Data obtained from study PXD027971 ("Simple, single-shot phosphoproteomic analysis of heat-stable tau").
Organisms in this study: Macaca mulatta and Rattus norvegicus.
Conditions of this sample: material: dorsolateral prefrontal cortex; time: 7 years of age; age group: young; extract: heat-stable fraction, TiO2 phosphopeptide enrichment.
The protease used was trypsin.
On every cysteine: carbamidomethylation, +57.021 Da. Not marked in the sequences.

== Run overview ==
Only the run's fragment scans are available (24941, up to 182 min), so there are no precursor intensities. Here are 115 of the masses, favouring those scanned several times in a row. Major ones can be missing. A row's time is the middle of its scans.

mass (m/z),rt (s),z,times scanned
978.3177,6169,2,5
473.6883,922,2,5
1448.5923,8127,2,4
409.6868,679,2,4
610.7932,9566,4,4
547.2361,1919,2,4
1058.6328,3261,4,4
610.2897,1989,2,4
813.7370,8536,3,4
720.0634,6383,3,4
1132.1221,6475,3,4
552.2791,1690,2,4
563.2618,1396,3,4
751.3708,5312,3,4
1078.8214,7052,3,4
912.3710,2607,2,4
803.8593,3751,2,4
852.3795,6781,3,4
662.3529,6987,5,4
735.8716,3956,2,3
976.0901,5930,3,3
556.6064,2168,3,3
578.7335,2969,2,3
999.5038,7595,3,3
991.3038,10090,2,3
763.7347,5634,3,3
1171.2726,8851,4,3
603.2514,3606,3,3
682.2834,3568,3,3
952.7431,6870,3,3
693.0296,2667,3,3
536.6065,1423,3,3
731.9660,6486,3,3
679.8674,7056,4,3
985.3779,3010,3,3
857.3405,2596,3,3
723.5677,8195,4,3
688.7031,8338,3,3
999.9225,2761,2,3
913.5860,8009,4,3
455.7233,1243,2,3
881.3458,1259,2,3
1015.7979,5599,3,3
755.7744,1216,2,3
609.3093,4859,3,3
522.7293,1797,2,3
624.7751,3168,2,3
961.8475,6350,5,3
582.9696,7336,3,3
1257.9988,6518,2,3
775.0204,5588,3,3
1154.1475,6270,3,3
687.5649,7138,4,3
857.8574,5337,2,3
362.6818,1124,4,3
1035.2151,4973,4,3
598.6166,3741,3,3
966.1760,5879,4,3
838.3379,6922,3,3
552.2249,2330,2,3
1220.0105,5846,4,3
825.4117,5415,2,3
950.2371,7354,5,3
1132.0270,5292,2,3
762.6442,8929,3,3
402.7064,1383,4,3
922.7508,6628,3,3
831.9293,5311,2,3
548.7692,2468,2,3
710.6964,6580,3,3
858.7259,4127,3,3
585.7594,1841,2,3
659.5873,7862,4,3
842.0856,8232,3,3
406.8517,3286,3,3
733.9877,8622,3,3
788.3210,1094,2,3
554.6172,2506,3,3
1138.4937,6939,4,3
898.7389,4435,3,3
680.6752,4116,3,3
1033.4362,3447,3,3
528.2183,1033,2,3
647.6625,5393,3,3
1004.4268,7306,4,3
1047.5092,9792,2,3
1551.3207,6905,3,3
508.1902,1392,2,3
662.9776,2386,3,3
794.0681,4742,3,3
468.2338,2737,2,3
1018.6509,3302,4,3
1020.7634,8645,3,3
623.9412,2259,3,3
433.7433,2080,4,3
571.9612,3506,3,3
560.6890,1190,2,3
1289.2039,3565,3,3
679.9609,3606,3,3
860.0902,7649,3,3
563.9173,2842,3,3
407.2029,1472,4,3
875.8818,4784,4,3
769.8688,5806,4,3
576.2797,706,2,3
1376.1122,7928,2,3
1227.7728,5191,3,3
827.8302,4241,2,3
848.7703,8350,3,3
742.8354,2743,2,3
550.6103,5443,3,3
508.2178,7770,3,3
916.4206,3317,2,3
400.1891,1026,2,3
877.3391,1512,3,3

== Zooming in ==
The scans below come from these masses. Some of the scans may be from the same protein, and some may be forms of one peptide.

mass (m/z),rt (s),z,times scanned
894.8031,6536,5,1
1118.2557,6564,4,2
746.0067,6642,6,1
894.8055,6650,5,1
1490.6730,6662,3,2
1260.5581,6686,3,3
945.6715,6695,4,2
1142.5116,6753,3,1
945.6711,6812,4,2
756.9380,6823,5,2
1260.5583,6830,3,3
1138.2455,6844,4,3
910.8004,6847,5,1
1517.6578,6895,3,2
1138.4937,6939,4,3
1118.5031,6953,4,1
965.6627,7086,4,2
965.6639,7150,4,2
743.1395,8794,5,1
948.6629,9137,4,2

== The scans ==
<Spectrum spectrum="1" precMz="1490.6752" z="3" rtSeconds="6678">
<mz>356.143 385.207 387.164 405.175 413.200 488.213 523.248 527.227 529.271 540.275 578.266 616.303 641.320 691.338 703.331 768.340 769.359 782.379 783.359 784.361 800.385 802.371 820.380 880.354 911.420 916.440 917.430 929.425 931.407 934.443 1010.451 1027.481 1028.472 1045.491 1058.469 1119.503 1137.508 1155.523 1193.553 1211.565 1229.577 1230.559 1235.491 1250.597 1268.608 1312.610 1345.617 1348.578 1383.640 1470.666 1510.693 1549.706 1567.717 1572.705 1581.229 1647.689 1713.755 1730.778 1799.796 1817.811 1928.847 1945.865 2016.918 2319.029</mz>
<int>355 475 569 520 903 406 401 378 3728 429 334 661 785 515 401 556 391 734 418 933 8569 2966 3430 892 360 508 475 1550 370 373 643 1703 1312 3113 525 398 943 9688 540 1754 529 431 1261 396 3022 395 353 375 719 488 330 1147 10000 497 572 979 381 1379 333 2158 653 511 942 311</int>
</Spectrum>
Fragment ions:
* 529.271 = y_4
* 616.303 = y_5
* 703.331 = y_6
* 800.385 = y_7
* 929.425 = y_8
* 1058.469 = y_9
* 1155.523 = y_10
* 578.266 = y_10++
* 1268.608 = y_11
* 1383.640 = y_12
* 1470.666 = y_13
* 1567.717 = y_14
* 784.361 = y_14++
* 1730.778 = y_15
* 1817.811 = y_16
* 1945.865 = y_17
* 2016.918 = y_18
* 405.175 = b_3
* 691.338 = b_6
* 820.380 = b_7
* 917.430 = b_8
* 1045.491 = b_9
* 523.248 = b_9++
* 1229.577 = b_11
* 782.379 = y_7-H2O
* 783.359 = y_7-NH3
* 911.420 = y_8-H2O
* 1137.508 = y_10-H2O
* 1250.597 = y_11-H2O
* 1549.706 = y_14-H2O
* 1713.755 = y_15-NH3
* 1799.796 = y_16-H2O
* 1928.847 = y_17-NH3
* 387.164 = b_3-H2O
* 488.213 = b_4-H2O
* 802.371 = b_7-H2O
* 1027.481 = b_9-H2O
* 1028.472 = b_9-NH3
* 1211.565 = b_11-H2O
* 356.143 = int(PEE)
* 413.200 = int(PSDL)
Peptide call: EFQTGKEPQPSPPAQETGYS(ph)TLAQSYPSDLPEEPSSPQER
Conf.: 0.35
Not ruled out: EFQTGKEPQPS(ph)PPAQETGYSTLAQSYPSDLPEEPSSPQER - 0.30; EFQTGKEPQPSPPAQET(ph)GYSTLAQSYPSDLPEEPSSPQER - 0.20; EFQTGKEPQPSPPAQETGYST(ph)LAQSYPSDLPEEPSSPQER - 0.10
The site of the modification is ambiguous.

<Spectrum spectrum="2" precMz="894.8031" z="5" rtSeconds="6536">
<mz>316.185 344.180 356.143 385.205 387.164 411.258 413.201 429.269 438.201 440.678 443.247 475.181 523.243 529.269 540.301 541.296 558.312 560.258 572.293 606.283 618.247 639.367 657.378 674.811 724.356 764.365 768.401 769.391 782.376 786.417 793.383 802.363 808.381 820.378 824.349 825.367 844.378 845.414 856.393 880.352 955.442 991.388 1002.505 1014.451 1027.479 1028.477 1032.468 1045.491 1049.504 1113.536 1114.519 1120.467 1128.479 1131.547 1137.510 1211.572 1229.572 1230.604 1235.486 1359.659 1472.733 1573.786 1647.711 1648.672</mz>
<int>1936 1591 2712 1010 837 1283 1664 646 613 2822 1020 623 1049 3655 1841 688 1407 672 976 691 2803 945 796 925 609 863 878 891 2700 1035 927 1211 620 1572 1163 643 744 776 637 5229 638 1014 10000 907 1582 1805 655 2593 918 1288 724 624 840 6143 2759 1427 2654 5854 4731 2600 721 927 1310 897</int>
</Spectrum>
Fragment ions:
* 529.269 = y_4
* 880.352 = y_7
* 440.678 = y_7++
* 1235.486 = y_10
* 618.247 = y_10++
* 824.349 = y_14++
* 820.378 = b_7
* 1045.491 = b_9
* 523.243 = b_9++
* 1229.572 = b_11
* 955.442 = b_18++
* 782.376 = y_7-H3PO4
* 991.388 = y_8-H2O
* 1137.510 = y_10-H3PO4
* 387.164 = b_3-H2O
* 802.363 = b_7-H2O
* 1027.479 = b_9-H2O
* 1211.572 = b_11-H2O
* 606.283 = b_11-H2O++
* 356.143 = int(PEE)
* 413.201 = int(PSDL)
* 1028.477 = b_9-H2O iso1
Peptide call: EFQTGKEPQPSPPAQETGYSTLAQSYPSDLPEEPSS(ph)PQER
Conf.: 0.50
Not ruled out: EFQTGKEPQPSPPAQETGYSTLAQSYPSDLPEEPS(ph)SPQER - 0.10
The site of the modification is ambiguous.
Further peaks fit a co-eluting peptide: TITLEVEPSDTIENVK/2 at m/z 894.47, with b_3 316.185, b_4 429.269, b_5 558.312, b_6 657.378, b_7 786.417, y_9 1002.505, y_10 1131.547, y_12 1359.659, y_13 1472.733, y_14 1573.786

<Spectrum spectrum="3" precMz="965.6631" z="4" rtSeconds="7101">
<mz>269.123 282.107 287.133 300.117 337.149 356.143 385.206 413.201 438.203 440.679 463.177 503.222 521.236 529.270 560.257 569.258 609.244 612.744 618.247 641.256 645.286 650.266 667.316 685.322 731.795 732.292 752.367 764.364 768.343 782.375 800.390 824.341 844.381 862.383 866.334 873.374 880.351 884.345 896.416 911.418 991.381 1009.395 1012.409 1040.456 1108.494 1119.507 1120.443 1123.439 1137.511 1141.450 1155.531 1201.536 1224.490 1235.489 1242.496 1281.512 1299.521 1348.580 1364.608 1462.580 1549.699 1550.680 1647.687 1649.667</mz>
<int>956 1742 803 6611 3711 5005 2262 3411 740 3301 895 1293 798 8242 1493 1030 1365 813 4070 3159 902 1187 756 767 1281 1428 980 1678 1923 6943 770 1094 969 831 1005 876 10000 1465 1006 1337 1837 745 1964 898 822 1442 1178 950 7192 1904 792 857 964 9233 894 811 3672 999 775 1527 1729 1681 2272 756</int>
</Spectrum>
Fragment ions:
* 529.270 = y_4
* 880.351 = y_7
* 440.679 = y_7++
* 1009.395 = y_8
* 1235.489 = y_10
* 618.247 = y_10++
* 1348.580 = y_11
* 1647.687 = y_14
* 824.341 = y_14++
* 884.345 = b_8
* 1012.409 = b_9
* 1141.450 = b_10
* 1242.496 = b_11
* 1299.521 = b_12
* 1462.580 = b_13
* 287.133 = y_2-NH3
* 685.322 = y_6-H3PO4
* 782.375 = y_7-H3PO4
* 911.418 = y_8-H3PO4
* 991.381 = y_8-H2O
* 1040.456 = y_9-H3PO4
* 1137.511 = y_10-H3PO4
* 569.258 = y_10-H3PO4++
* 609.244 = y_10-H2O++
* 1549.699 = y_14-H3PO4
* 337.149 = b_3-H2O
* 521.236 = b_5-H3PO4
* 866.334 = b_8-H2O
* 1123.439 = b_10-H2O
* 1224.490 = b_11-H2O
* 1201.536 = b_12-H3PO4
* 1281.512 = b_12-H2O
* 1364.608 = b_13-H3PO4
* 282.107 = int(PSD-H2O)
* 300.117 = int(PSD)
* 356.143 = int(PEE)
* 413.201 = int(PSDL)
* 463.177 = int(YPSD)
Peptide call: EPQPS(ph)PPAQETGYSTLAQSYPSDLPEEPSS(ph)PQER
Conf.: 0.75
Not ruled out: EPQPS(ph)PPAQETGYSTLAQSYPSDLPEEPS(ph)SPQER - 0.15
The site of the modification is ambiguous.

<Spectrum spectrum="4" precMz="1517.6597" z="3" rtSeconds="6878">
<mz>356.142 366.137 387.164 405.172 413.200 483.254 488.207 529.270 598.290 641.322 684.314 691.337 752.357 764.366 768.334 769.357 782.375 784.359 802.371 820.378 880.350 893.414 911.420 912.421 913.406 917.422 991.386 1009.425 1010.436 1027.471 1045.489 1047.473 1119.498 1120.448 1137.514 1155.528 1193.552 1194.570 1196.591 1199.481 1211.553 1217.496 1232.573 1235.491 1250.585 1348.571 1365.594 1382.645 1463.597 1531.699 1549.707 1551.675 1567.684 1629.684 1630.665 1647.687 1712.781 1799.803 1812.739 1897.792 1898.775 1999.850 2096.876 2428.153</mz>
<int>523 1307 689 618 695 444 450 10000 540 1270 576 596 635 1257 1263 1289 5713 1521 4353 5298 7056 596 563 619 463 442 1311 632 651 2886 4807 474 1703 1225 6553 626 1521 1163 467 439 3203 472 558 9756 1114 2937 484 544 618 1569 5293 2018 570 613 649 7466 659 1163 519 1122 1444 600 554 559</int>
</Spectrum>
Fragment ions:
* 529.270 = y_4
* 880.350 = y_7
* 1235.491 = y_10
* 1348.571 = y_11
* 1463.597 = y_12
* 1647.687 = y_14
* 2096.876 = y_18
* 405.172 = b_3
* 691.337 = b_6
* 820.378 = b_7
* 1045.489 = b_9
* 598.290 = y_5-H3PO4
* 782.375 = y_7-H3PO4
* 911.420 = y_8-H3PO4
* 991.386 = y_8-H2O
* 1137.514 = y_10-H3PO4
* 1250.585 = y_11-H3PO4
* 1549.707 = y_14-H3PO4
* 1629.684 = y_14-H2O
* 1630.665 = y_14-NH3
* 1712.781 = y_15-H3PO4
* 1799.803 = y_16-H3PO4
* 387.164 = b_3-H2O
* 488.207 = b_4-H2O
* 802.371 = b_7-H2O
* 1027.471 = b_9-H2O
* 1211.553 = b_11-H3PO4
* 356.142 = int(PEE)
* 413.200 = int(PSDL)
* 483.254 = int(KEPQ)
* 912.421 = y_8-H3PO4 iso1
Peptide call: EFQTGKEPQPS(ph)PPAQETGYSTLAQSYPSDLPEEPSS(ph)PQER picked at isotope +1
Conf.: 0.80

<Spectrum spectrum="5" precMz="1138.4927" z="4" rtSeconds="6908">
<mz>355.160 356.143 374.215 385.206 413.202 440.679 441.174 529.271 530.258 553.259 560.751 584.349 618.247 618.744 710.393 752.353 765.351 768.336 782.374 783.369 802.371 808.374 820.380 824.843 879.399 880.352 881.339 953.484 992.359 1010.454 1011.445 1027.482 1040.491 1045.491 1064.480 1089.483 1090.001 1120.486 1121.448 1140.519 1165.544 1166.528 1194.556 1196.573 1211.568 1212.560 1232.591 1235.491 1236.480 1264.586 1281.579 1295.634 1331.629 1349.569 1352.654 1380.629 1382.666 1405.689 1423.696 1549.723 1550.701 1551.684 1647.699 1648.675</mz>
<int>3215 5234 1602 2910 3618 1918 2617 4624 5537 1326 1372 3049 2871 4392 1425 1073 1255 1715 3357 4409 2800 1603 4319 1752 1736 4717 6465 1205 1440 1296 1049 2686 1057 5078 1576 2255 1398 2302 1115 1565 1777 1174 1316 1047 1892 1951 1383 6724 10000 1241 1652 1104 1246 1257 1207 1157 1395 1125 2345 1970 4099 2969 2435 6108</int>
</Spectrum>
Fragment ions:
* 529.271 = y_4
* 880.352 = y_7
* 440.679 = y_7++
* 1235.491 = y_10
* 618.247 = y_10++
* 820.380 = b_7
* 1045.491 = b_9
* 1120.486 = b_20++
* 782.374 = y_7-H3PO4
* 802.371 = b_7-H2O
* 1027.482 = b_9-H2O
* 1211.568 = b_11-H3PO4
* 355.160 = int(EPQ)
* 356.143 = int(PEE)
* 413.202 = int(PSDL)
* 618.744 = y_10++ iso1
* 1212.560 = b_11-H3PO4 iso1
Peptide call: EFQTGKEPQPS(ph)PPAQETGYSTLAQSYPSDLPEEPSS(ph)PQER picked at isotope +1
Conf.: 0.25
Not ruled out: EFQTGKEPQPSPPAQETGY(ph)STLAQSYPSDLPEEPS(ph)SPQ(deam)ER - 0.10; EFQTGKEPQPS(ph)PPAQETGYSTLAQSYPSDLPEEPS(ph)SPQER picked at isotope +1 - 0.05

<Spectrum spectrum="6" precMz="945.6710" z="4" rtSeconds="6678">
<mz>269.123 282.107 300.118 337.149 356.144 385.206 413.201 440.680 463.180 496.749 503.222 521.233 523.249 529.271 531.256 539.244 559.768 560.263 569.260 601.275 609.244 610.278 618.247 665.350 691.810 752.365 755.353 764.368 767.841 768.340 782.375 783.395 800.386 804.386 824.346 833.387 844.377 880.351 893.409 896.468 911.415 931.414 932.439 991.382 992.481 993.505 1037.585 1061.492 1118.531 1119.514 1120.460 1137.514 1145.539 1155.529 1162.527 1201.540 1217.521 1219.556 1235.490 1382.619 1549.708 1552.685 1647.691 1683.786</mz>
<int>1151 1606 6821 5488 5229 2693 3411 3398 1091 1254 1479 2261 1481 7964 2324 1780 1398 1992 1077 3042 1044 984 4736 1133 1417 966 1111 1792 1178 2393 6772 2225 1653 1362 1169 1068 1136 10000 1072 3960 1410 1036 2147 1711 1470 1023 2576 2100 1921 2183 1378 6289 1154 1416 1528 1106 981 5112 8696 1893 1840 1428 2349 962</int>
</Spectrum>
Fragment ions:
* 529.271 = y_4
* 880.351 = y_7
* 440.680 = y_7++
* 1235.490 = y_10
* 618.247 = y_10++
* 1647.691 = y_14
* 824.346 = y_14++
* 539.244 = b_5
* 804.386 = b_8
* 932.439 = b_9
* 1061.492 = b_10
* 1162.527 = b_11
* 1219.556 = b_12
* 1382.619 = b_13
* 1683.786 = b_16
* 782.375 = y_7-H3PO4
* 911.415 = y_8-H3PO4
* 991.382 = y_8-H2O
* 1137.514 = y_10-H3PO4
* 569.260 = y_10-H3PO4++
* 609.244 = y_10-H2O++
* 1549.708 = y_14-H3PO4
* 337.149 = b_3-H2O
* 521.233 = b_5-H2O
* 1201.540 = b_12-H2O
* 1552.685 = b_15-H2O
* 282.107 = int(PSD-H2O)
* 300.118 = int(PSD)
* 356.144 = int(PEE)
* 413.201 = int(PSDL)
* 463.180 = int(YPSD)
* 523.249 = int(PPAQE)
Peptide call: EPQPSPPAQETGYSTLAQSYPSDLPEEPSS(ph)PQER
Conf.: 0.75
Not ruled out: EPQPSPPAQETGYSTLAQSYPSDLPEEPS(ph)SPQER - 0.15
The site of the modification is ambiguous.

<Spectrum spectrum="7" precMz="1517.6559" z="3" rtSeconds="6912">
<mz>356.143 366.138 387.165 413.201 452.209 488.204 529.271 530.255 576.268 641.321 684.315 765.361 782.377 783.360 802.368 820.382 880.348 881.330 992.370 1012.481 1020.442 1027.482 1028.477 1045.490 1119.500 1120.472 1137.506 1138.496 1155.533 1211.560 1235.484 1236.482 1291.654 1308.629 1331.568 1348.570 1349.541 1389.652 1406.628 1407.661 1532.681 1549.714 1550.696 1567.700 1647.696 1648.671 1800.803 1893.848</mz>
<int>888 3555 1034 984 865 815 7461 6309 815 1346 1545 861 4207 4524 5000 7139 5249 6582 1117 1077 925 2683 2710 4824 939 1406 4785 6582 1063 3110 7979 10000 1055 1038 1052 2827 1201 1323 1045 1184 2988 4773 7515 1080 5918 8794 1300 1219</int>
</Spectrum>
Fragment ions:
* 529.271 = y_4
* 880.348 = y_7
* 1235.484 = y_10
* 1348.570 = y_11
* 1647.696 = y_14
* 820.382 = b_7
* 1045.490 = b_9
* 1120.472 = b_20++
* 782.377 = y_7-H3PO4
* 992.370 = y_8-NH3
* 1137.506 = y_10-H3PO4
* 1549.714 = y_14-H3PO4
* 387.165 = b_3-H2O
* 488.204 = b_4-H2O
* 802.368 = b_7-H2O
* 1027.482 = b_9-H2O
* 1028.477 = b_9-NH3
* 1211.560 = b_11-H3PO4
* 1308.629 = b_12-H3PO4
* 356.143 = int(PEE)
* 413.201 = int(PSDL)
* 452.209 = int(EPQP)
* 1236.482 = y_10 iso1
Peptide call: EFQTGKEPQPS(ph)PPAQETGYSTLAQSYPSDLPEEPSS(ph)PQER picked at isotope +1
Conf.: 0.40
Not ruled out: EFQTGKEPQPSPPAQETGY(ph)STLAQSYPSDLPEEPSS(ph)PQER picked at isotope +1 - 0.15; EFQTGKEPQPS(ph)PPAQETGYSTLAQSYPSDLPEEPS(ph)SPQER picked at isotope +1 - 0.10; EFQTGKEPQPSPPAQETGYS(ph)TLAQSYPSDLPEEPSS(ph)PQER picked at isotope +1 - 0.10
The site of the modification is ambiguous.

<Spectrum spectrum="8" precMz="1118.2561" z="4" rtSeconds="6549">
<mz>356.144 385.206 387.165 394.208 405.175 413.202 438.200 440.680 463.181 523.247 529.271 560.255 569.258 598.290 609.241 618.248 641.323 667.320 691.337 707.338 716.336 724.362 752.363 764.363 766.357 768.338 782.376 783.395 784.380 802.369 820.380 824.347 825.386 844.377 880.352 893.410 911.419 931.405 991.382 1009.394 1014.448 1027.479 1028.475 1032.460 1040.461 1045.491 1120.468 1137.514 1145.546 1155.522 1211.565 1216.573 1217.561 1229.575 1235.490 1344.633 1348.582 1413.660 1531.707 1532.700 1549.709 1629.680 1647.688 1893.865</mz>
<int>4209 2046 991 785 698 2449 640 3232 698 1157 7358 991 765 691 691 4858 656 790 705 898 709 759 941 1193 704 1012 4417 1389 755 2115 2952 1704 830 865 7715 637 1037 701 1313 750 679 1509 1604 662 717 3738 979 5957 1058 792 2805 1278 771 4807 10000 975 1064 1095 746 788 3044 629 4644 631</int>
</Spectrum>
Fragment ions:
* 529.271 = y_4
* 880.352 = y_7
* 440.680 = y_7++
* 1009.394 = y_8
* 1235.490 = y_10
* 618.248 = y_10++
* 1348.582 = y_11
* 1647.688 = y_14
* 824.347 = y_14++
* 405.175 = b_3
* 691.337 = b_6
* 820.380 = b_7
* 1045.491 = b_9
* 523.247 = b_9++
* 1229.575 = b_11
* 598.290 = y_5-H3PO4
* 782.376 = y_7-H3PO4
* 911.419 = y_8-H3PO4
* 991.382 = y_8-H2O
* 1040.461 = y_9-H3PO4
* 1137.514 = y_10-H3PO4
* 569.258 = y_10-H3PO4++
* 609.241 = y_10-H2O++
* 1549.709 = y_14-H3PO4
* 1629.680 = y_14-H2O
* 387.165 = b_3-H2O
* 802.369 = b_7-H2O
* 1027.479 = b_9-H2O
* 1211.565 = b_11-H2O
* 356.144 = int(PEE)
* 394.208 = int(PPAQ)
* 413.202 = int(PSDL)
* 463.181 = int(YPSD)
* 1028.475 = b_9-H2O iso1
Peptide call: EFQTGKEPQPSPPAQETGYSTLAQSYPSDLPEEPSS(ph)PQER
Conf.: 0.85

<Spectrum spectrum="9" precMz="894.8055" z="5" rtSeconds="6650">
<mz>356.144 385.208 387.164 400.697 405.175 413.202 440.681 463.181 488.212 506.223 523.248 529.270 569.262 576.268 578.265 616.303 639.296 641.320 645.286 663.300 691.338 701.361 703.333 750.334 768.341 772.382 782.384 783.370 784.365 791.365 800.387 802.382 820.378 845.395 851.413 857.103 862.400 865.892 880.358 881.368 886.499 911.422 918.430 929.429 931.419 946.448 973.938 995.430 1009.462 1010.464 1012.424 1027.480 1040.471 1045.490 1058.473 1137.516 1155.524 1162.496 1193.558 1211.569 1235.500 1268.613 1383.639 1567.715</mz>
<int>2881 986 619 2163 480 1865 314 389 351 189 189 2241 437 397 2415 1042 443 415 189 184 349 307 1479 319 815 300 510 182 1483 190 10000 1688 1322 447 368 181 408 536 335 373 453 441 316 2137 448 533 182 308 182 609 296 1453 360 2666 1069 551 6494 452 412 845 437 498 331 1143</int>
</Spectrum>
Same neutral mass as scan 8, at another charge, but 2 min later. A modification may sit on another residue here, which would move the fragments between the two sites. The peaks in common include scan 8's b_3, b_6, b_7, b_9, b_9++ and y_4.
Fragment ions:
* 529.270 = y_4
* 616.303 = y_5
* 703.333 = y_6
* 800.387 = y_7
* 400.697 = y_7++
* 929.429 = y_8
* 1058.473 = y_9
* 1155.524 = y_10
* 578.265 = y_10++
* 1268.613 = y_11
* 1383.639 = y_12
* 1567.715 = y_14
* 784.365 = y_14++
* 865.892 = y_15++
* 405.175 = b_3
* 506.223 = b_4
* 691.338 = b_6
* 820.378 = b_7
* 1045.490 = b_9
* 523.248 = b_9++
* 995.430 = b_18++
* 782.384 = y_7-H2O
* 911.422 = y_8-H2O
* 1137.516 = y_10-H2O
* 569.262 = y_10-H2O++
* 387.164 = b_3-H2O
* 488.212 = b_4-H2O
* 1027.480 = b_9-H2O
* 1211.569 = b_11-H3PO4
* 946.448 = b_18-H3PO4++
* 1162.496 = b_21-NH3++
* 356.144 = int(PEE)
* 413.202 = int(PSDL)
* 463.181 = int(YPSD)
* 639.296 = int(PSDLPE)
Peptide call: EFQTGKEPQPS(ph)PPAQETGYSTLAQSYPSDLPEEPSSPQER
Conf.: 0.80

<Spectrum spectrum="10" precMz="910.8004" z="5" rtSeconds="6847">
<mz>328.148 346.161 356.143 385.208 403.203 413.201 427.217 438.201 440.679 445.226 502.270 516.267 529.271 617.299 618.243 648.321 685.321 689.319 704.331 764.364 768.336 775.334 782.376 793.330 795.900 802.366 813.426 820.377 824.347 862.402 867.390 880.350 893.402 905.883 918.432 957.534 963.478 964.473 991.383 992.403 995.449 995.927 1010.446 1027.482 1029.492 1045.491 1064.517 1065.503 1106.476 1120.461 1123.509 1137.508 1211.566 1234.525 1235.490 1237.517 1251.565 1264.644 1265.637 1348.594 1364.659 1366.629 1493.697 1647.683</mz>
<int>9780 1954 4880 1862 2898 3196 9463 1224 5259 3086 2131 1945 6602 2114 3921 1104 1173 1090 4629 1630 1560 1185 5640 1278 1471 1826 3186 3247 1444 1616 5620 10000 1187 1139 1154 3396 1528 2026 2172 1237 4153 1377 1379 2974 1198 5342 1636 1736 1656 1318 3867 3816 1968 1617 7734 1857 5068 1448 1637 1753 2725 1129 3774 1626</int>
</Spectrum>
Against scan 8, this peptide measures about 79.97 Da heavier. Recurring here: that scan's b_9, y_4, y_7, y_7++, y_10, y_10++, y_14 and y_14++.
Fragment ions:
* 529.271 = y_4
* 880.350 = y_7
* 440.679 = y_7++
* 1235.490 = y_10
* 618.243 = y_10++
* 1647.683 = y_14
* 824.347 = y_14++
* 905.883 = y_15++
* 820.377 = b_7
* 1045.491 = b_9
* 1120.461 = b_20++
* 685.321 = y_6-H3PO4
* 782.376 = y_7-H3PO4
* 991.383 = y_8-H2O
* 1137.508 = y_10-H3PO4
* 802.366 = b_7-H2O
* 1027.482 = b_9-H2O
* 1211.566 = b_11-H3PO4
* 356.143 = int(PEE)
* 413.201 = int(PSDL)
Peptide call: EFQTGKEPQPS(ph)PPAQETGYSTLAQSYPSDLPEEPSS(ph)PQER
Conf.: 0.60
Not ruled out: EFQTGKEPQPS(ph)PPAQETGYSTLAQSYPSDLPEEPS(ph)SPQER - 0.10
The site of the modification is ambiguous.

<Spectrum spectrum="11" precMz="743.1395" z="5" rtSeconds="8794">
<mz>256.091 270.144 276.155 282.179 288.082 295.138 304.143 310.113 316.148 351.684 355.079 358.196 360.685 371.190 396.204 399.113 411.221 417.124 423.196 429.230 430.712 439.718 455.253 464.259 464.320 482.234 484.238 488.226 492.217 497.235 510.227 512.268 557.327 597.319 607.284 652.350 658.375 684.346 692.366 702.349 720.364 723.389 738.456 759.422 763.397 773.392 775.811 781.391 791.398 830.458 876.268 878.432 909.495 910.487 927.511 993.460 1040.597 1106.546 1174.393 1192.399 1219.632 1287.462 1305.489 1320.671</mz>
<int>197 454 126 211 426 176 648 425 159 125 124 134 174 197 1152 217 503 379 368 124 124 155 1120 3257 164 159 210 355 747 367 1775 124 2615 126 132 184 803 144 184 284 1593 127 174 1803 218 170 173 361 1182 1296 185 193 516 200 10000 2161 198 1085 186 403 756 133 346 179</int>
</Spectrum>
Fragment ions:
* 276.155 = y_2
* 557.327 = y_5
* 658.375 = y_6
* 759.422 = y_7
* 830.458 = y_8
* 927.511 = y_9
* 464.259 = y_9++
* 1040.597 = y_10
* 310.113 = b_3
* 423.196 = b_4
* 510.227 = b_5
* 607.284 = b_6
* 304.143 = b_6++
* 720.364 = b_7
* 360.685 = b_7++
* 791.398 = b_8
* 396.204 = b_8++
* 878.432 = b_9
* 439.718 = b_9++
* 993.460 = b_10
* 497.235 = b_10++
* 1106.546 = b_11
* 1219.632 = b_12
* 1320.671 = b_13
* 909.495 = y_9-H2O
* 910.487 = y_9-NH3
* 455.253 = y_9-H2O++
* 492.217 = b_5-H2O
* 295.138 = b_6-H2O++
* 702.349 = b_7-H2O
* 351.684 = b_7-H2O++
* 773.392 = b_8-H2O
* 430.712 = b_9-H2O++
* 488.226 = b_10-H2O++
* 482.234 = a_5
* 692.366 = a_7
* 270.144 = int(PAT)
* 282.179 = int(PLA)
* 288.082 = int(GDD)
* 316.148 = int(DLS)
* 371.190 = int(PATT)
* 411.221 = int(PALE)
* 417.124 = int(DEGD)
* 429.230 = int(SDIL)
* 484.238 = int(PLASD)
* 597.319 = int(PLASDI)
Peptide call: GHDLSPLASDILTNTS(ph)GSMDEGDDYLPATTPALEK
Conf.: 0.35
Not ruled out: GHDLSPLASDILTNTSGS(ph)MDEGDDYLPATTPALEK - 0.35; GHDLSPLASDILTNT(ph)SGSMDEGDDYLPATTPALEK - 0.20
The site of the modification is ambiguous.

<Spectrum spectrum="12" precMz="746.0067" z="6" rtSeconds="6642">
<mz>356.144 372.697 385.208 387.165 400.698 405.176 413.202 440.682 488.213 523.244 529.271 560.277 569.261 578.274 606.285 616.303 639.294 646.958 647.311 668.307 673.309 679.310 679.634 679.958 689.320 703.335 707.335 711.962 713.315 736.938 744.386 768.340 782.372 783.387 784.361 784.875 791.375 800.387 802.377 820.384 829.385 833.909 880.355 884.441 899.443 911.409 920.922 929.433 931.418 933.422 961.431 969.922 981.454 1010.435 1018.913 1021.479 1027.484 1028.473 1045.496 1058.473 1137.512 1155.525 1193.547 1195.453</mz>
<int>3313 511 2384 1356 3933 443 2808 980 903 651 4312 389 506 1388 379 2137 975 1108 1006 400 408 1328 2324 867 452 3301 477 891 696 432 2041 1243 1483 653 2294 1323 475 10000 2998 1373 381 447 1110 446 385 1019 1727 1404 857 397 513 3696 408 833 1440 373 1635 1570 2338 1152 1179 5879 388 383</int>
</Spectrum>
Fragment ions:
* 529.271 = y_4
* 616.303 = y_5
* 703.335 = y_6
* 800.387 = y_7
* 400.698 = y_7++
* 929.433 = y_8
* 1058.473 = y_9
* 1155.525 = y_10
* 784.361 = y_14++
* 405.176 = b_3
* 820.384 = b_7
* 1045.496 = b_9
* 523.244 = b_9++
* 782.372 = y_7-H2O
* 1137.512 = y_10-H2O
* 569.261 = y_10-H2O++
* 387.165 = b_3-H2O
* 488.213 = b_4-H2O
* 802.377 = b_7-H2O
* 1027.484 = b_9-H2O
* 1028.473 = b_9-NH3
* 606.285 = b_11-H3PO4++
* 356.144 = int(PEE)
* 413.202 = int(PSDL)
* 639.294 = int(PSDLPE)
Peptide call: EFQTGKEPQPS(ph)PPAQETGYSTLAQSYPSDLPEEPSSPQER picked at isotope +1
Conf.: 0.70

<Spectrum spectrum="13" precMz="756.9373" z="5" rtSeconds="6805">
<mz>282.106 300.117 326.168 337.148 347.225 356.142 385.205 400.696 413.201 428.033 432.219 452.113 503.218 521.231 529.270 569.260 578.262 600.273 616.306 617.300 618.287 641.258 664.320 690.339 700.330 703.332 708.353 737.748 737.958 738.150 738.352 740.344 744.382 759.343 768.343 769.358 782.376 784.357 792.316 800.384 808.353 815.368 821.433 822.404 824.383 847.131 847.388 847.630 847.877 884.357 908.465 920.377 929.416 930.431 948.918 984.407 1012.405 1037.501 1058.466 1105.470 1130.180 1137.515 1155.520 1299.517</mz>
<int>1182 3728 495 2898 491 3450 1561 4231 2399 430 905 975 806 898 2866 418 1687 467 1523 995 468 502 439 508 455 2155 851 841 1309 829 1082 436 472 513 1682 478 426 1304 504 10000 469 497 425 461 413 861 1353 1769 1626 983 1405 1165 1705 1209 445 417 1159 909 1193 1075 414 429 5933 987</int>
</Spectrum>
Fragment ions:
* 432.219 = y_3
* 529.270 = y_4
* 616.306 = y_5
* 703.332 = y_6
* 800.384 = y_7
* 400.696 = y_7++
* 929.416 = y_8
* 1058.466 = y_9
* 1155.520 = y_10
* 578.262 = y_10++
* 784.357 = y_14++
* 884.357 = b_8
* 1012.405 = b_9
* 1299.517 = b_12
* 782.376 = y_7-H2O
* 1137.515 = y_10-H2O
* 569.260 = y_10-H2O++
* 337.148 = b_3-H2O
* 521.231 = b_5-H3PO4
* 618.287 = b_6-H3PO4
* 984.407 = a_9
* 282.106 = int(PSD-H2O)
* 300.117 = int(PSD)
* 326.168 = int(DLP)
* 356.142 = int(PEE)
* 413.201 = int(PSDL)
Peptide call: EPQPS(ph)PPAQETGYSTLAQSYPSDLPEEPSSPQER picked at isotope +1
Conf.: 0.80

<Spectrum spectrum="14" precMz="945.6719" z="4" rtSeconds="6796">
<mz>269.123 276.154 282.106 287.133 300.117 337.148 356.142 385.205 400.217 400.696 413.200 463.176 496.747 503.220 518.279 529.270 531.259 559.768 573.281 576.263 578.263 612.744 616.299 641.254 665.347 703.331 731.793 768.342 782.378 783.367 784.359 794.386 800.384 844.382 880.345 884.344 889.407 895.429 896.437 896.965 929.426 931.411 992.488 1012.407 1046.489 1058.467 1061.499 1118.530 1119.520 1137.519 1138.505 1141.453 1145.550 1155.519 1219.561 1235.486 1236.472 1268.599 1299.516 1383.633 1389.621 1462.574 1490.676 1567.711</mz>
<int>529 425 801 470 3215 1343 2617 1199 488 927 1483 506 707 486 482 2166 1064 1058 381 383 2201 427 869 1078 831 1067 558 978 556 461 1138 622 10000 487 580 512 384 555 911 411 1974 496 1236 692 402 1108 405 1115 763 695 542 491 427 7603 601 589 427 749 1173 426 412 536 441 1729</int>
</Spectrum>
Fragment ions:
* 529.270 = y_4
* 616.299 = y_5
* 703.331 = y_6
* 800.384 = y_7
* 400.696 = y_7++
* 929.426 = y_8
* 1058.467 = y_9
* 1155.519 = y_10
* 578.263 = y_10++
* 1268.599 = y_11
* 1383.633 = y_12
* 1567.711 = y_14
* 784.359 = y_14++
* 884.344 = b_8
* 1012.407 = b_9
* 1141.453 = b_10
* 1299.516 = b_12
* 1462.574 = b_13
* 287.133 = y_2-NH3
* 782.378 = y_7-H2O
* 337.148 = b_3-H2O
* 282.106 = int(PSD-H2O)
* 300.117 = int(PSD)
* 356.142 = int(PEE)
* 400.217 = int(LAQS)
* 413.200 = int(PSDL)
* 463.176 = int(YPSD)
Peptide call: EPQPS(ph)PPAQETGYSTLAQSYPSDLPEEPSSPQER
Conf.: 0.85

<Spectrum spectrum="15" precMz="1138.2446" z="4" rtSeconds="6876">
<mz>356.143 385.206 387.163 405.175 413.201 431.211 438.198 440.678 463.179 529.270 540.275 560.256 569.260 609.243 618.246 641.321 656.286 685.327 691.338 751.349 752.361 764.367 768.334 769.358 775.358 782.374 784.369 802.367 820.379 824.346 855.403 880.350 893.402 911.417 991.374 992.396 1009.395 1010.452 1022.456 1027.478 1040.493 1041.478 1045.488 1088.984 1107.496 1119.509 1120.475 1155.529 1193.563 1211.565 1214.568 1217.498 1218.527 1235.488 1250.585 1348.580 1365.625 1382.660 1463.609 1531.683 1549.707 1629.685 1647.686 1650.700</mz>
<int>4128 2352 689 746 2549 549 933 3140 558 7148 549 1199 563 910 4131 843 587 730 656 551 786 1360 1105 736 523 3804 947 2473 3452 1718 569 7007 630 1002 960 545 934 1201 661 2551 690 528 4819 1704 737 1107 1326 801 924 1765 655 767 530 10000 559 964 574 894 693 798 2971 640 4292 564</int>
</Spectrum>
Compared with scan 8, this peptide measures about 79.95 Da heavier. Recurring here: scan 8's y_7, y_7++, y_8, y_10, y_10++, y_11, y_14 and y_14++.
Fragment ions:
* 529.270 = y_4
* 880.350 = y_7
* 440.678 = y_7++
* 1009.395 = y_8
* 1235.488 = y_10
* 618.246 = y_10++
* 1348.580 = y_11
* 1463.609 = y_12
* 1647.686 = y_14
* 824.346 = y_14++
* 405.175 = b_3
* 691.338 = b_6
* 820.379 = b_7
* 1045.488 = b_9
* 1120.475 = b_20++
* 685.327 = y_6-H3PO4
* 782.374 = y_7-H3PO4
* 911.417 = y_8-H3PO4
* 991.374 = y_8-H2O
* 569.260 = y_10-H3PO4++
* 609.243 = y_10-H2O++
* 1250.585 = y_11-H3PO4
* 1365.625 = y_12-H3PO4
* 1549.707 = y_14-H3PO4
* 1629.685 = y_14-H2O
* 775.358 = y_14-H3PO4++
* 387.163 = b_3-H2O
* 802.367 = b_7-H2O
* 1027.478 = b_9-H2O
* 1211.565 = b_11-H3PO4
* 1218.527 = b_22-H2O++
* 356.143 = int(PEE)
* 413.201 = int(PSDL)
* 463.179 = int(YPSD)
Peptide call: EFQTGKEPQPS(ph)PPAQETGYSTLAQSYPSDLPEEPSS(ph)PQER
Conf.: 0.65
Not ruled out: EFQTGKEPQPS(ph)PPAQETGYSTLAQSYPSDLPEEPS(ph)SPQER - 0.10; EFQTGKEPQPSPPAQETGY(ph)STLAQSYPSDLPEEPSS(ph)PQER - 0.05
The site of the modification is ambiguous.

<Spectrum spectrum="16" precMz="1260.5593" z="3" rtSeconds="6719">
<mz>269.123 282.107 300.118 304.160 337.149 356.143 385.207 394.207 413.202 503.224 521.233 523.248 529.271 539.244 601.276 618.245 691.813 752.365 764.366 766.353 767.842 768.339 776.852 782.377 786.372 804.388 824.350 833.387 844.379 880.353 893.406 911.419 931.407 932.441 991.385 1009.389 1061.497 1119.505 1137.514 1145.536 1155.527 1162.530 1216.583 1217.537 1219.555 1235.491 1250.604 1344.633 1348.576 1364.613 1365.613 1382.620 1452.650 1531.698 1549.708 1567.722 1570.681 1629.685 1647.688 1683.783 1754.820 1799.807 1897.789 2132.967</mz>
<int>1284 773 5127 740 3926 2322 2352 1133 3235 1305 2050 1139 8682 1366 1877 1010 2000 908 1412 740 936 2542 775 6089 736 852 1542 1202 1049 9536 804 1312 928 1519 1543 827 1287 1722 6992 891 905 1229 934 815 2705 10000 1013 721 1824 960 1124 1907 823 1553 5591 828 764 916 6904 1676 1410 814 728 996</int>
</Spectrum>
Relative to scan 8, the neutral mass is about 690.34 Da lighter. The peaks in common include scan 8's y_4, y_7, y_8, y_10, y_10++, y_11, y_14 and y_14++. Shifted by that mass: that scan's b_11 to 539.244 (b_5 here).
Fragment ions:
* 304.160 = y_2
* 529.271 = y_4
* 880.353 = y_7
* 1009.389 = y_8
* 1235.491 = y_10
* 618.245 = y_10++
* 1348.576 = y_11
* 1647.688 = y_14
* 824.350 = y_14++
* 1897.789 = y_16
* 1217.537 = y_33+++
* 539.244 = b_5
* 804.388 = b_8
* 932.441 = b_9
* 1061.497 = b_10
* 1162.530 = b_11
* 1219.555 = b_12
* 1382.620 = b_13
* 1570.681 = b_15
* 1683.783 = b_16
* 1754.820 = b_17
* 2132.967 = b_20
* 782.377 = y_7-H3PO4
* 911.419 = y_8-H3PO4
* 991.385 = y_8-H2O
* 1137.514 = y_10-H3PO4
* 1250.604 = y_11-H3PO4
* 1549.708 = y_14-H3PO4
* 1629.685 = y_14-H2O
* 1799.807 = y_16-H3PO4
* 337.149 = b_3-H2O
* 521.233 = b_5-H2O
* 786.372 = b_8-H2O
* 1364.613 = b_13-H2O
* 282.107 = int(PSD-H2O)
* 300.118 = int(PSD)
* 356.143 = int(PEE)
* 394.207 = int(PPAQ)
* 413.202 = int(PSDL)
* 523.248 = int(PPAQE)
* 1365.613 = b_13-H2O iso1
Peptide call: EPQPSPPAQETGYSTLAQSYPSDLPEEPSS(ph)PQER
Conf.: 0.80
Not ruled out: EPQPSPPAQETGYSTLAQSYPSDLPEEPS(ph)SPQER - 0.15
The site of the modification is ambiguous.

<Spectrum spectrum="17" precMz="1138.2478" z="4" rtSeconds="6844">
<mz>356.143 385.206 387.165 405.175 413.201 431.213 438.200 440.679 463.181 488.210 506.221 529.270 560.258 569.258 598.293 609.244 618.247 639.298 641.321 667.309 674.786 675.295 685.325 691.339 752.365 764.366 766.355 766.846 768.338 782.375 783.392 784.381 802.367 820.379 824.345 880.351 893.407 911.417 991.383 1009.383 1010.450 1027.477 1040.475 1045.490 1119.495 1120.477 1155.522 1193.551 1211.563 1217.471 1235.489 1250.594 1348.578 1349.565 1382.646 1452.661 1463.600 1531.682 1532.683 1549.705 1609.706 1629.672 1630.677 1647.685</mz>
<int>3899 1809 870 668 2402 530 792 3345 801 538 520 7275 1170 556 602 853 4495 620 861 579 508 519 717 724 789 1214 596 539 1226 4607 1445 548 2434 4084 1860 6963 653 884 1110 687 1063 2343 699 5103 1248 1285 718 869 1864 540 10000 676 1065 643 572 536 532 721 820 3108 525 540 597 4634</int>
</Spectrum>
Compared with scan 8, this peptide measures about 79.97 Da heavier. Shared peaks include scan 8's y_4, y_7, y_7++, y_10, y_10++, y_11, y_14 and y_14++.
Fragment ions:
* 529.270 = y_4
* 880.351 = y_7
* 440.679 = y_7++
* 1235.489 = y_10
* 618.247 = y_10++
* 1348.578 = y_11
* 674.786 = y_11++
* 1463.600 = y_12
* 1647.685 = y_14
* 824.345 = y_14++
* 405.175 = b_3
* 506.221 = b_4
* 691.339 = b_6
* 820.379 = b_7
* 1045.490 = b_9
* 1120.477 = b_20++
* 598.293 = y_5-H3PO4
* 685.325 = y_6-H3PO4
* 782.375 = y_7-H3PO4
* 911.417 = y_8-H3PO4
* 991.383 = y_8-H2O
* 1217.471 = y_10-H2O
* 569.258 = y_10-H3PO4++
* 609.244 = y_10-H2O++
* 1250.594 = y_11-H3PO4
* 1452.661 = y_13-H3PO4
* 1549.705 = y_14-H3PO4
* 1629.672 = y_14-H2O
* 387.165 = b_3-H2O
* 488.210 = b_4-H2O
* 802.367 = b_7-H2O
* 1027.477 = b_9-H2O
* 1211.563 = b_11-H3PO4
* 356.143 = int(PEE)
* 413.201 = int(PSDL)
* 463.181 = int(YPSD)
* 639.298 = int(PSDLPE)
* 1630.677 = y_14-H2O iso1
Peptide call: EFQTGKEPQPS(ph)PPAQETGYSTLAQSYPSDLPEEPSS(ph)PQER
Conf.: 0.70
Not ruled out: EFQTGKEPQPSPPAQETGY(ph)STLAQSYPSDLPEEPSS(ph)PQER - 0.10
The site of the modification is ambiguous.

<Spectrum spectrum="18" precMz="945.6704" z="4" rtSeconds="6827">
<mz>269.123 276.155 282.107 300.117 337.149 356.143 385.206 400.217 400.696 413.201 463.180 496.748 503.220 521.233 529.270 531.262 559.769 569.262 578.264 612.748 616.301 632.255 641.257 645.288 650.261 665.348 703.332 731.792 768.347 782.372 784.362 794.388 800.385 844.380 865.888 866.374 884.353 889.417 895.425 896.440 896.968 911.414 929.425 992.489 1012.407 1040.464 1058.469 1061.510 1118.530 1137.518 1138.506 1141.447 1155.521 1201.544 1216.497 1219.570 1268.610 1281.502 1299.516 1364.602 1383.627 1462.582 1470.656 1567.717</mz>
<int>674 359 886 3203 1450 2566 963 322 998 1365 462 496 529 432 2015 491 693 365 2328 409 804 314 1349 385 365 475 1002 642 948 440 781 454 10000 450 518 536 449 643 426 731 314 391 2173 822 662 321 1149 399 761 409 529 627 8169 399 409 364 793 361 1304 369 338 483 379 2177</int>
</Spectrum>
The same precursor as scan 14. The peaks in common include scan 14's y_8, y_9, y_10, y_10++, y_11, y_12, y_14 and y_14++.
Fragment ions:
* 529.270 = y_4
* 616.301 = y_5
* 703.332 = y_6
* 800.385 = y_7
* 400.696 = y_7++
* 929.425 = y_8
* 1058.469 = y_9
* 1155.521 = y_10
* 578.264 = y_10++
* 1268.610 = y_11
* 1383.627 = y_12
* 1470.656 = y_13
* 1567.717 = y_14
* 784.362 = y_14++
* 865.888 = y_15++
* 884.353 = b_8
* 1012.407 = b_9
* 1141.447 = b_10
* 1299.516 = b_12
* 1462.582 = b_13
* 782.372 = y_7-H2O
* 911.414 = y_8-H2O
* 1040.464 = y_9-H2O
* 1137.518 = y_10-H2O
* 569.262 = y_10-H2O++
* 337.149 = b_3-H2O
* 521.233 = b_5-H3PO4
* 1201.544 = b_12-H3PO4
* 1281.502 = b_12-H2O
* 1364.602 = b_13-H3PO4
* 282.107 = int(PSD-H2O)
* 300.117 = int(PSD)
* 356.143 = int(PEE)
* 400.217 = int(LAQS)
* 413.201 = int(PSDL)
* 463.180 = int(YPSD)
Peptide call: EPQPS(ph)PPAQETGYSTLAQSYPSDLPEEPSSPQER
Conf.: 0.99

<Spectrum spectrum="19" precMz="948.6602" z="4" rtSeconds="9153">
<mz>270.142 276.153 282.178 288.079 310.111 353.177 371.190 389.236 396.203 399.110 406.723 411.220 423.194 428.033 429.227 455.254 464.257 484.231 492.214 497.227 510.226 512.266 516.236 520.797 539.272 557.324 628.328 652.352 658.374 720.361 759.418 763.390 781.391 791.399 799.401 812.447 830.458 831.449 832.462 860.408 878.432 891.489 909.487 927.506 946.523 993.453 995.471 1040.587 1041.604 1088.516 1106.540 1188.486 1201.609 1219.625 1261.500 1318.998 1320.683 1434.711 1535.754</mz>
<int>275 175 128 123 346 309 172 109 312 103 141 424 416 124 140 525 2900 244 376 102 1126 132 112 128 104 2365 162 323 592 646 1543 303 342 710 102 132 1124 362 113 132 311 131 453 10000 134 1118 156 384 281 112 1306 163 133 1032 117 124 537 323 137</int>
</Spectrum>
Fragment ions:
* 276.153 = y_2
* 389.236 = y_3
* 557.324 = y_5
* 658.374 = y_6
* 759.418 = y_7
* 830.458 = y_8
* 927.506 = y_9
* 464.257 = y_9++
* 1040.587 = y_10
* 520.797 = y_10++
* 310.111 = b_3
* 423.194 = b_4
* 510.226 = b_5
* 720.361 = b_7
* 791.399 = b_8
* 396.203 = b_8++
* 878.432 = b_9
* 993.453 = b_10
* 497.227 = b_10++
* 1106.540 = b_11
* 1219.625 = b_12
* 1320.683 = b_13
* 1434.711 = b_14
* 1535.754 = b_15
* 812.447 = y_8-H2O
* 406.723 = y_8-H2O++
* 909.487 = y_9-H2O
* 455.254 = y_9-H2O++
* 492.214 = b_5-H2O
* 860.408 = b_9-H2O
* 1088.516 = b_11-H2O
* 1201.609 = b_12-H2O
* 1188.486 = b_23-H3PO4++
* 270.142 = int(PAT)
* 282.178 = int(PLA)
* 288.079 = int(GDD)
* 371.190 = int(PATT)
* 411.220 = int(PALE)
* 429.227 = int(SDIL)
Peptide call: GHDLSPLASDILTNTS(ph)GS(ph)MDEGDDYLPATTPALEK
Conf.: 0.70
Not ruled out: GHDLSPLASDILTNTS(ph)GSMDEGDDY(ph)LPATTPALEK - 0.10; GHDLSPLASDILTNTSGS(ph)MDEGDDY(ph)LPATTPALEK - 0.10; GHDLSPLASDILTNT(ph)S(ph)GSMDEGDDYLPATTPALEK - 0.05
The site of the modification is ambiguous.

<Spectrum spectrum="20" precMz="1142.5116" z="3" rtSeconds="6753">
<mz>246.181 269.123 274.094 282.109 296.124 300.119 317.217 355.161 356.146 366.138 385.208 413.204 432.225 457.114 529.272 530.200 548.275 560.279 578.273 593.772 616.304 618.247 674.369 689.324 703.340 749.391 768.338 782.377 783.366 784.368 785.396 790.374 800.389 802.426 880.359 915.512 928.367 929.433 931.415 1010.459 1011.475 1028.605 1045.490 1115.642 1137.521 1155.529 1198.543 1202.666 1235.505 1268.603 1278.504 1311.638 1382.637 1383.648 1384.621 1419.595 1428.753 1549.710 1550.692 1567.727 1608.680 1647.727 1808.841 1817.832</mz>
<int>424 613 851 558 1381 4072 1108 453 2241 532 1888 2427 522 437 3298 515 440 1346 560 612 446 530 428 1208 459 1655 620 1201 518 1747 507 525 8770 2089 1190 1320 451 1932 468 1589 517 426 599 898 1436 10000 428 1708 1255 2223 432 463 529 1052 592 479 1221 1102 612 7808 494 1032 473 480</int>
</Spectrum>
Relative to scan 18, the neutral mass is about 354.14 Da lighter. The peaks in common include that scan's y_7, y_8, y_10, y_10++, y_11, y_12, y_14 and y_14++. Shifted by that mass: scan 18's b_8 to 530.200 (b_5 here).
Fragment ions:
* 432.225 = y_3
* 529.272 = y_4
* 616.304 = y_5
* 703.340 = y_6
* 800.389 = y_7
* 929.433 = y_8
* 1155.529 = y_10
* 578.273 = y_10++
* 1268.603 = y_11
* 1383.648 = y_12
* 1567.727 = y_14
* 784.368 = y_14++
* 1817.832 = y_16
* 1384.621 = y_25++
* 530.200 = b_5
* 1608.680 = b_15
* 782.377 = y_7-H2O
* 783.366 = y_7-NH3
* 1137.521 = y_10-H2O
* 1549.710 = y_14-H2O
* 1550.692 = y_14-NH3
* 560.279 = b_6-H3PO4
* 689.324 = b_7-H3PO4
* 790.374 = b_8-H3PO4
* 1010.459 = b_10-H3PO4
* 1198.543 = b_12-H3PO4
* 1278.504 = b_12-H2O
* 1311.638 = b_13-H3PO4
* 1382.637 = b_14-H3PO4
* 282.109 = int(PSD-H2O)
* 300.119 = int(PSD)
* 355.161 = int(PQE)
* 356.146 = int(PEE)
* 413.204 = int(PSDL)
Peptide call: PS(ph)PPAQETGYSTLAQSYPSDLPEEPSSPQER
Conf.: 0.98

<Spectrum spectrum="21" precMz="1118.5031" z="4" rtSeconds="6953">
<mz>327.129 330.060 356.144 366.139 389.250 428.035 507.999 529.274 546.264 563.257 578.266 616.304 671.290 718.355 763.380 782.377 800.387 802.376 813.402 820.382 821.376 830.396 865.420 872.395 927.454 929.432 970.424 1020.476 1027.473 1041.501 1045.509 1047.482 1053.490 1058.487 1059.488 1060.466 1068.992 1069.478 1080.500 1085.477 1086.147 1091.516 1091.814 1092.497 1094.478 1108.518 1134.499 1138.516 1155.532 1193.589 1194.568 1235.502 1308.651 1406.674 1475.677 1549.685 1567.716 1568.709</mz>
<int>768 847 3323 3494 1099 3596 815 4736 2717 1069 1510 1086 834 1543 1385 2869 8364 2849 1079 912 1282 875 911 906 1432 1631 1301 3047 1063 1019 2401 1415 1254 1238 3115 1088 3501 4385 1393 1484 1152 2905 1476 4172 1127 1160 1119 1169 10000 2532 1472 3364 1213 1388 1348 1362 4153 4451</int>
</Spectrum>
Fragment ions:
* 529.274 = y_4
* 616.304 = y_5
* 800.387 = y_7
* 929.432 = y_8
* 1058.487 = y_9
* 1155.532 = y_10
* 578.266 = y_10++
* 1567.716 = y_14
* 820.382 = b_7
* 1045.509 = b_9
* 782.377 = y_7-H2O
* 1138.516 = y_10-NH3
* 1475.677 = y_27-NH3++
* 802.376 = b_7-H2O
* 1027.473 = b_9-H2O
* 356.144 = int(PEE)
* 1059.488 = y_9 iso1
* 1568.709 = y_14 iso1
Peptide call: EFQTGKEPQPS(ph)PPAQETGYSTLAQSYPSDLPEEPSSPQER picked at isotope +1
Conf.: 0.40
Not ruled out: EFQTGKEPQPSPPAQETGYSTLAQSY(ph)PSDLPEEPSSPQER picked at isotope +1 - 0.25; EFQTGKEPQPSPPAQETGYSTLAQS(ph)YPSDLPEEPSSPQER picked at isotope +1 - 0.05; EFQTGKEPQPSPPAQETGY(ph)STLAQSYPSDLPEEPSSPQER picked at isotope +1 - 0.05
The site of the modification is ambiguous.

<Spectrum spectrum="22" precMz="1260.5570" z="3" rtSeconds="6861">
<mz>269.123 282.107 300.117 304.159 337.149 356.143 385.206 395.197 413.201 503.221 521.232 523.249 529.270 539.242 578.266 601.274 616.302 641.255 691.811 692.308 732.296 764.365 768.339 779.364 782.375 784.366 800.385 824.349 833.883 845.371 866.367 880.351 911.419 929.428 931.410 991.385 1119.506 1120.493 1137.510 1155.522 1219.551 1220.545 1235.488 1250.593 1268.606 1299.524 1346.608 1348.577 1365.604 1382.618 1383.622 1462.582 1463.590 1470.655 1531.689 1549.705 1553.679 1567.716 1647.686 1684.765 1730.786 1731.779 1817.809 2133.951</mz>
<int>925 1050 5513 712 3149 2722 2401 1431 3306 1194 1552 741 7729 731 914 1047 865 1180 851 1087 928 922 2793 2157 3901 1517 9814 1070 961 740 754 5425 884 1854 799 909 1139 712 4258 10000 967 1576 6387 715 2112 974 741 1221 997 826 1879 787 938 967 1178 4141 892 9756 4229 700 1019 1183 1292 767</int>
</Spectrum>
Fragment ions:
* 304.159 = y_2
* 529.270 = y_4
* 616.302 = y_5
* 800.385 = y_7
* 929.428 = y_8
* 1155.522 = y_10
* 578.266 = y_10++
* 1268.606 = y_11
* 1383.622 = y_12
* 1470.655 = y_13
* 1567.716 = y_14
* 784.366 = y_14++
* 1730.786 = y_15
* 1817.809 = y_16
* 539.242 = b_5
* 1219.551 = b_12
* 1382.618 = b_13
* 782.375 = y_7-H2O
* 911.419 = y_8-H2O
* 1137.510 = y_10-H2O
* 1250.593 = y_11-H2O
* 1549.705 = y_14-H2O
* 337.149 = b_3-H2O
* 521.232 = b_5-H2O
* 282.107 = int(PSD-H2O)
* 300.117 = int(PSD)
* 356.143 = int(PEE)
* 413.201 = int(PSDL)
* 523.249 = int(PPAQE)
* 1731.779 = y_15 iso1
Peptide call: EPQPSPPAQETGYS(ph)TLAQSYPSDLPEEPSSPQER
Conf.: 0.30
Not ruled out: EPQPSPPAQETGYST(ph)LAQSYPSDLPEEPSSPQER - 0.20; EPQPSPPAQETGY(ph)STLAQSYPSDLPEEPSSPQER - 0.15; EPQPS(ph)PPAQETGYSTLAQSYPSDLPEEPSSPQER - 0.10
The site of the modification is ambiguous.

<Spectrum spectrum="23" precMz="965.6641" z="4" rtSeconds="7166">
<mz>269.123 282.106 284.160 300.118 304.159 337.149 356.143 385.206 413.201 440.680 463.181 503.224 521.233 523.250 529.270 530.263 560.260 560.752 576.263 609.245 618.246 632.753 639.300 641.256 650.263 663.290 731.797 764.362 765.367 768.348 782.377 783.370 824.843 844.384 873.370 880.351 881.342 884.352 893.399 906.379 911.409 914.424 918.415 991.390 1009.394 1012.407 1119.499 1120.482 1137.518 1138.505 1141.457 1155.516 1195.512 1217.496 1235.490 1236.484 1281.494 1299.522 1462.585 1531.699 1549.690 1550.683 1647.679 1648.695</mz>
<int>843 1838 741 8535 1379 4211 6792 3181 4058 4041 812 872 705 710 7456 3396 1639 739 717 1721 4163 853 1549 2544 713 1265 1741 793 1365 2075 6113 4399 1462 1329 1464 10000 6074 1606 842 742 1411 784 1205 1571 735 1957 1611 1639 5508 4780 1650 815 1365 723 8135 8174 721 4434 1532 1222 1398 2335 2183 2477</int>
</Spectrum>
Against scan 14, the neutral mass is about 79.97 Da heavier. Recurring here: scan 14's b_8, b_9, b_10, b_12, b_13 and y_4. Moved by the same mass, divided by the ion's charge: scan 14's y_7 to 880.351, y_7++ to 440.680, y_8 to 1009.394, y_10 to 1235.490, y_10++ to 618.246.
Fragment ions:
* 304.159 = y_2
* 529.270 = y_4
* 880.351 = y_7
* 440.680 = y_7++
* 1009.394 = y_8
* 1235.490 = y_10
* 618.246 = y_10++
* 1647.679 = y_14
* 884.352 = b_8
* 1012.407 = b_9
* 1141.457 = b_10
* 1299.522 = b_12
* 1462.585 = b_13
* 782.377 = y_7-H3PO4
* 911.409 = y_8-H3PO4
* 991.390 = y_8-H2O
* 1137.518 = y_10-H3PO4
* 609.245 = y_10-H2O++
* 1549.690 = y_14-H3PO4
* 337.149 = b_3-H2O
* 521.233 = b_5-H3PO4
* 914.424 = b_9-H3PO4
* 282.106 = int(PSD-H2O)
* 300.118 = int(PSD)
* 356.143 = int(PEE)
* 413.201 = int(PSDL)
* 463.181 = int(YPSD)
* 523.250 = int(PPAQE)
* 639.300 = int(PSDLPE)
* 1236.484 = y_10 iso1
* 1550.683 = y_14-H3PO4 iso1
* 1648.695 = y_14 iso1
Peptide call: EPQPS(ph)PPAQETGYSTLAQSYPSDLPEEPSS(ph)PQER
Conf.: 0.80
Not ruled out: EPQPS(ph)PPAQETGYSTLAQSYPSDLPEEPS(ph)SPQER - 0.10
The site of the modification is ambiguous.

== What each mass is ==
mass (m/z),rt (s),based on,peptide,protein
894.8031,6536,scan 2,EFQTGKEPQPSPPAQETGYSTLAQSYPSDLPEEPSS(ph)PQER (only a guess),"Microtubule-associated protein (G7N8T0), if the peptide is right"
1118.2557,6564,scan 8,EFQTGKEPQPSPPAQETGYSTLAQSYPSDLPEEPSS(ph)PQER,Microtubule-associated protein (G7N8T0)
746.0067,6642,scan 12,EFQTGKEPQPS(ph)PPAQETGYSTLAQSYPSDLPEEPSSPQER picked at isotope +1 (uncertain),"Microtubule-associated protein (G7N8T0), if the peptide is right"
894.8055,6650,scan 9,EFQTGKEPQPS(ph)PPAQETGYSTLAQSYPSDLPEEPSSPQER (uncertain),"Microtubule-associated protein (G7N8T0), if the peptide is right"
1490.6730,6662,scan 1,EFQTGKEPQPSPPAQETGYS(ph)TLAQSYPSDLPEEPSSPQER (site uncertain),Microtubule-associated protein (G7N8T0)
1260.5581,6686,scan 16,EPQPSPPAQETGYSTLAQSYPSDLPEEPSS(ph)PQER (site uncertain),Microtubule-associated protein (G7N8T0)
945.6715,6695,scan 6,EPQPSPPAQETGYSTLAQSYPSDLPEEPSS(ph)PQER (site uncertain),Microtubule-associated protein (G7N8T0)
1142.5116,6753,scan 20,PS(ph)PPAQETGYSTLAQSYPSDLPEEPSSPQER,Microtubule-associated protein (G7N8T0)
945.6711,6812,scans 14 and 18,EPQPS(ph)PPAQETGYSTLAQSYPSDLPEEPSSPQER,Microtubule-associated protein (G7N8T0)
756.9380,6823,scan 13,EPQPS(ph)PPAQETGYSTLAQSYPSDLPEEPSSPQER picked at isotope +1 (uncertain),"Microtubule-associated protein (G7N8T0), if the peptide is right"
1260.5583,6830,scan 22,EPQPSPPAQETGYS(ph)TLAQSYPSDLPEEPSSPQER (only a guess),"Microtubule-associated protein (G7N8T0), if the peptide is right"
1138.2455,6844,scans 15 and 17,EFQTGKEPQPS(ph)PPAQETGYSTLAQSYPSDLPEEPSS(ph)PQER (uncertain),"Microtubule-associated protein (G7N8T0), if the peptide is right"
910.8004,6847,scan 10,EFQTGKEPQPS(ph)PPAQETGYSTLAQSYPSDLPEEPSS(ph)PQER (uncertain),"Microtubule-associated protein (G7N8T0), if the peptide is right"
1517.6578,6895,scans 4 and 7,EFQTGKEPQPS(ph)PPAQETGYSTLAQSYPSDLPEEPSS(ph)PQER picked at isotope +1 (uncertain),"Microtubule-associated protein (G7N8T0), if the peptide is right"
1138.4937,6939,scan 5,EFQTGKEPQPS(ph)PPAQETGYSTLAQSYPSDLPEEPSS(ph)PQER picked at isotope +1 (only a guess),"Microtubule-associated protein (G7N8T0), if the peptide is right"
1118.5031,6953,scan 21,EFQTGKEPQPS(ph)PPAQETGYSTLAQSYPSDLPEEPSSPQER picked at isotope +1 (only a guess),"Microtubule-associated protein (G7N8T0), if the peptide is right"
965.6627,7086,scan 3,EPQPS(ph)PPAQETGYSTLAQSYPSDLPEEPSS(ph)PQER (site uncertain),Microtubule-associated protein (G7N8T0)
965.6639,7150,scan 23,EPQPS(ph)PPAQETGYSTLAQSYPSDLPEEPSS(ph)PQER (site uncertain),Microtubule-associated protein (G7N8T0)
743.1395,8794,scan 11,GHDLSPLASDILTNTS(ph)GSMDEGDDYLPATTPALEK (site uncertain),Microtubule-associated protein (G7N8T0)
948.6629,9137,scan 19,GHDLSPLASDILTNTS(ph)GS(ph)MDEGDDYLPATTPALEK (site uncertain),Microtubule-associated protein (G7N8T0)

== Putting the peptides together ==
- Scans 1, 3, 6, 8, 11, 14, 16, 18, 19, 20 and 23: 4 peptides of Microtubule-associated protein (EGK_04746, G7N8T0). These scans cover residues 619-658 and 721-755 of its 1827 residues. Scans 2, 4, 5, 7, 9, 10, 12, 13, 15, 17, 21 and 22 may belong here too.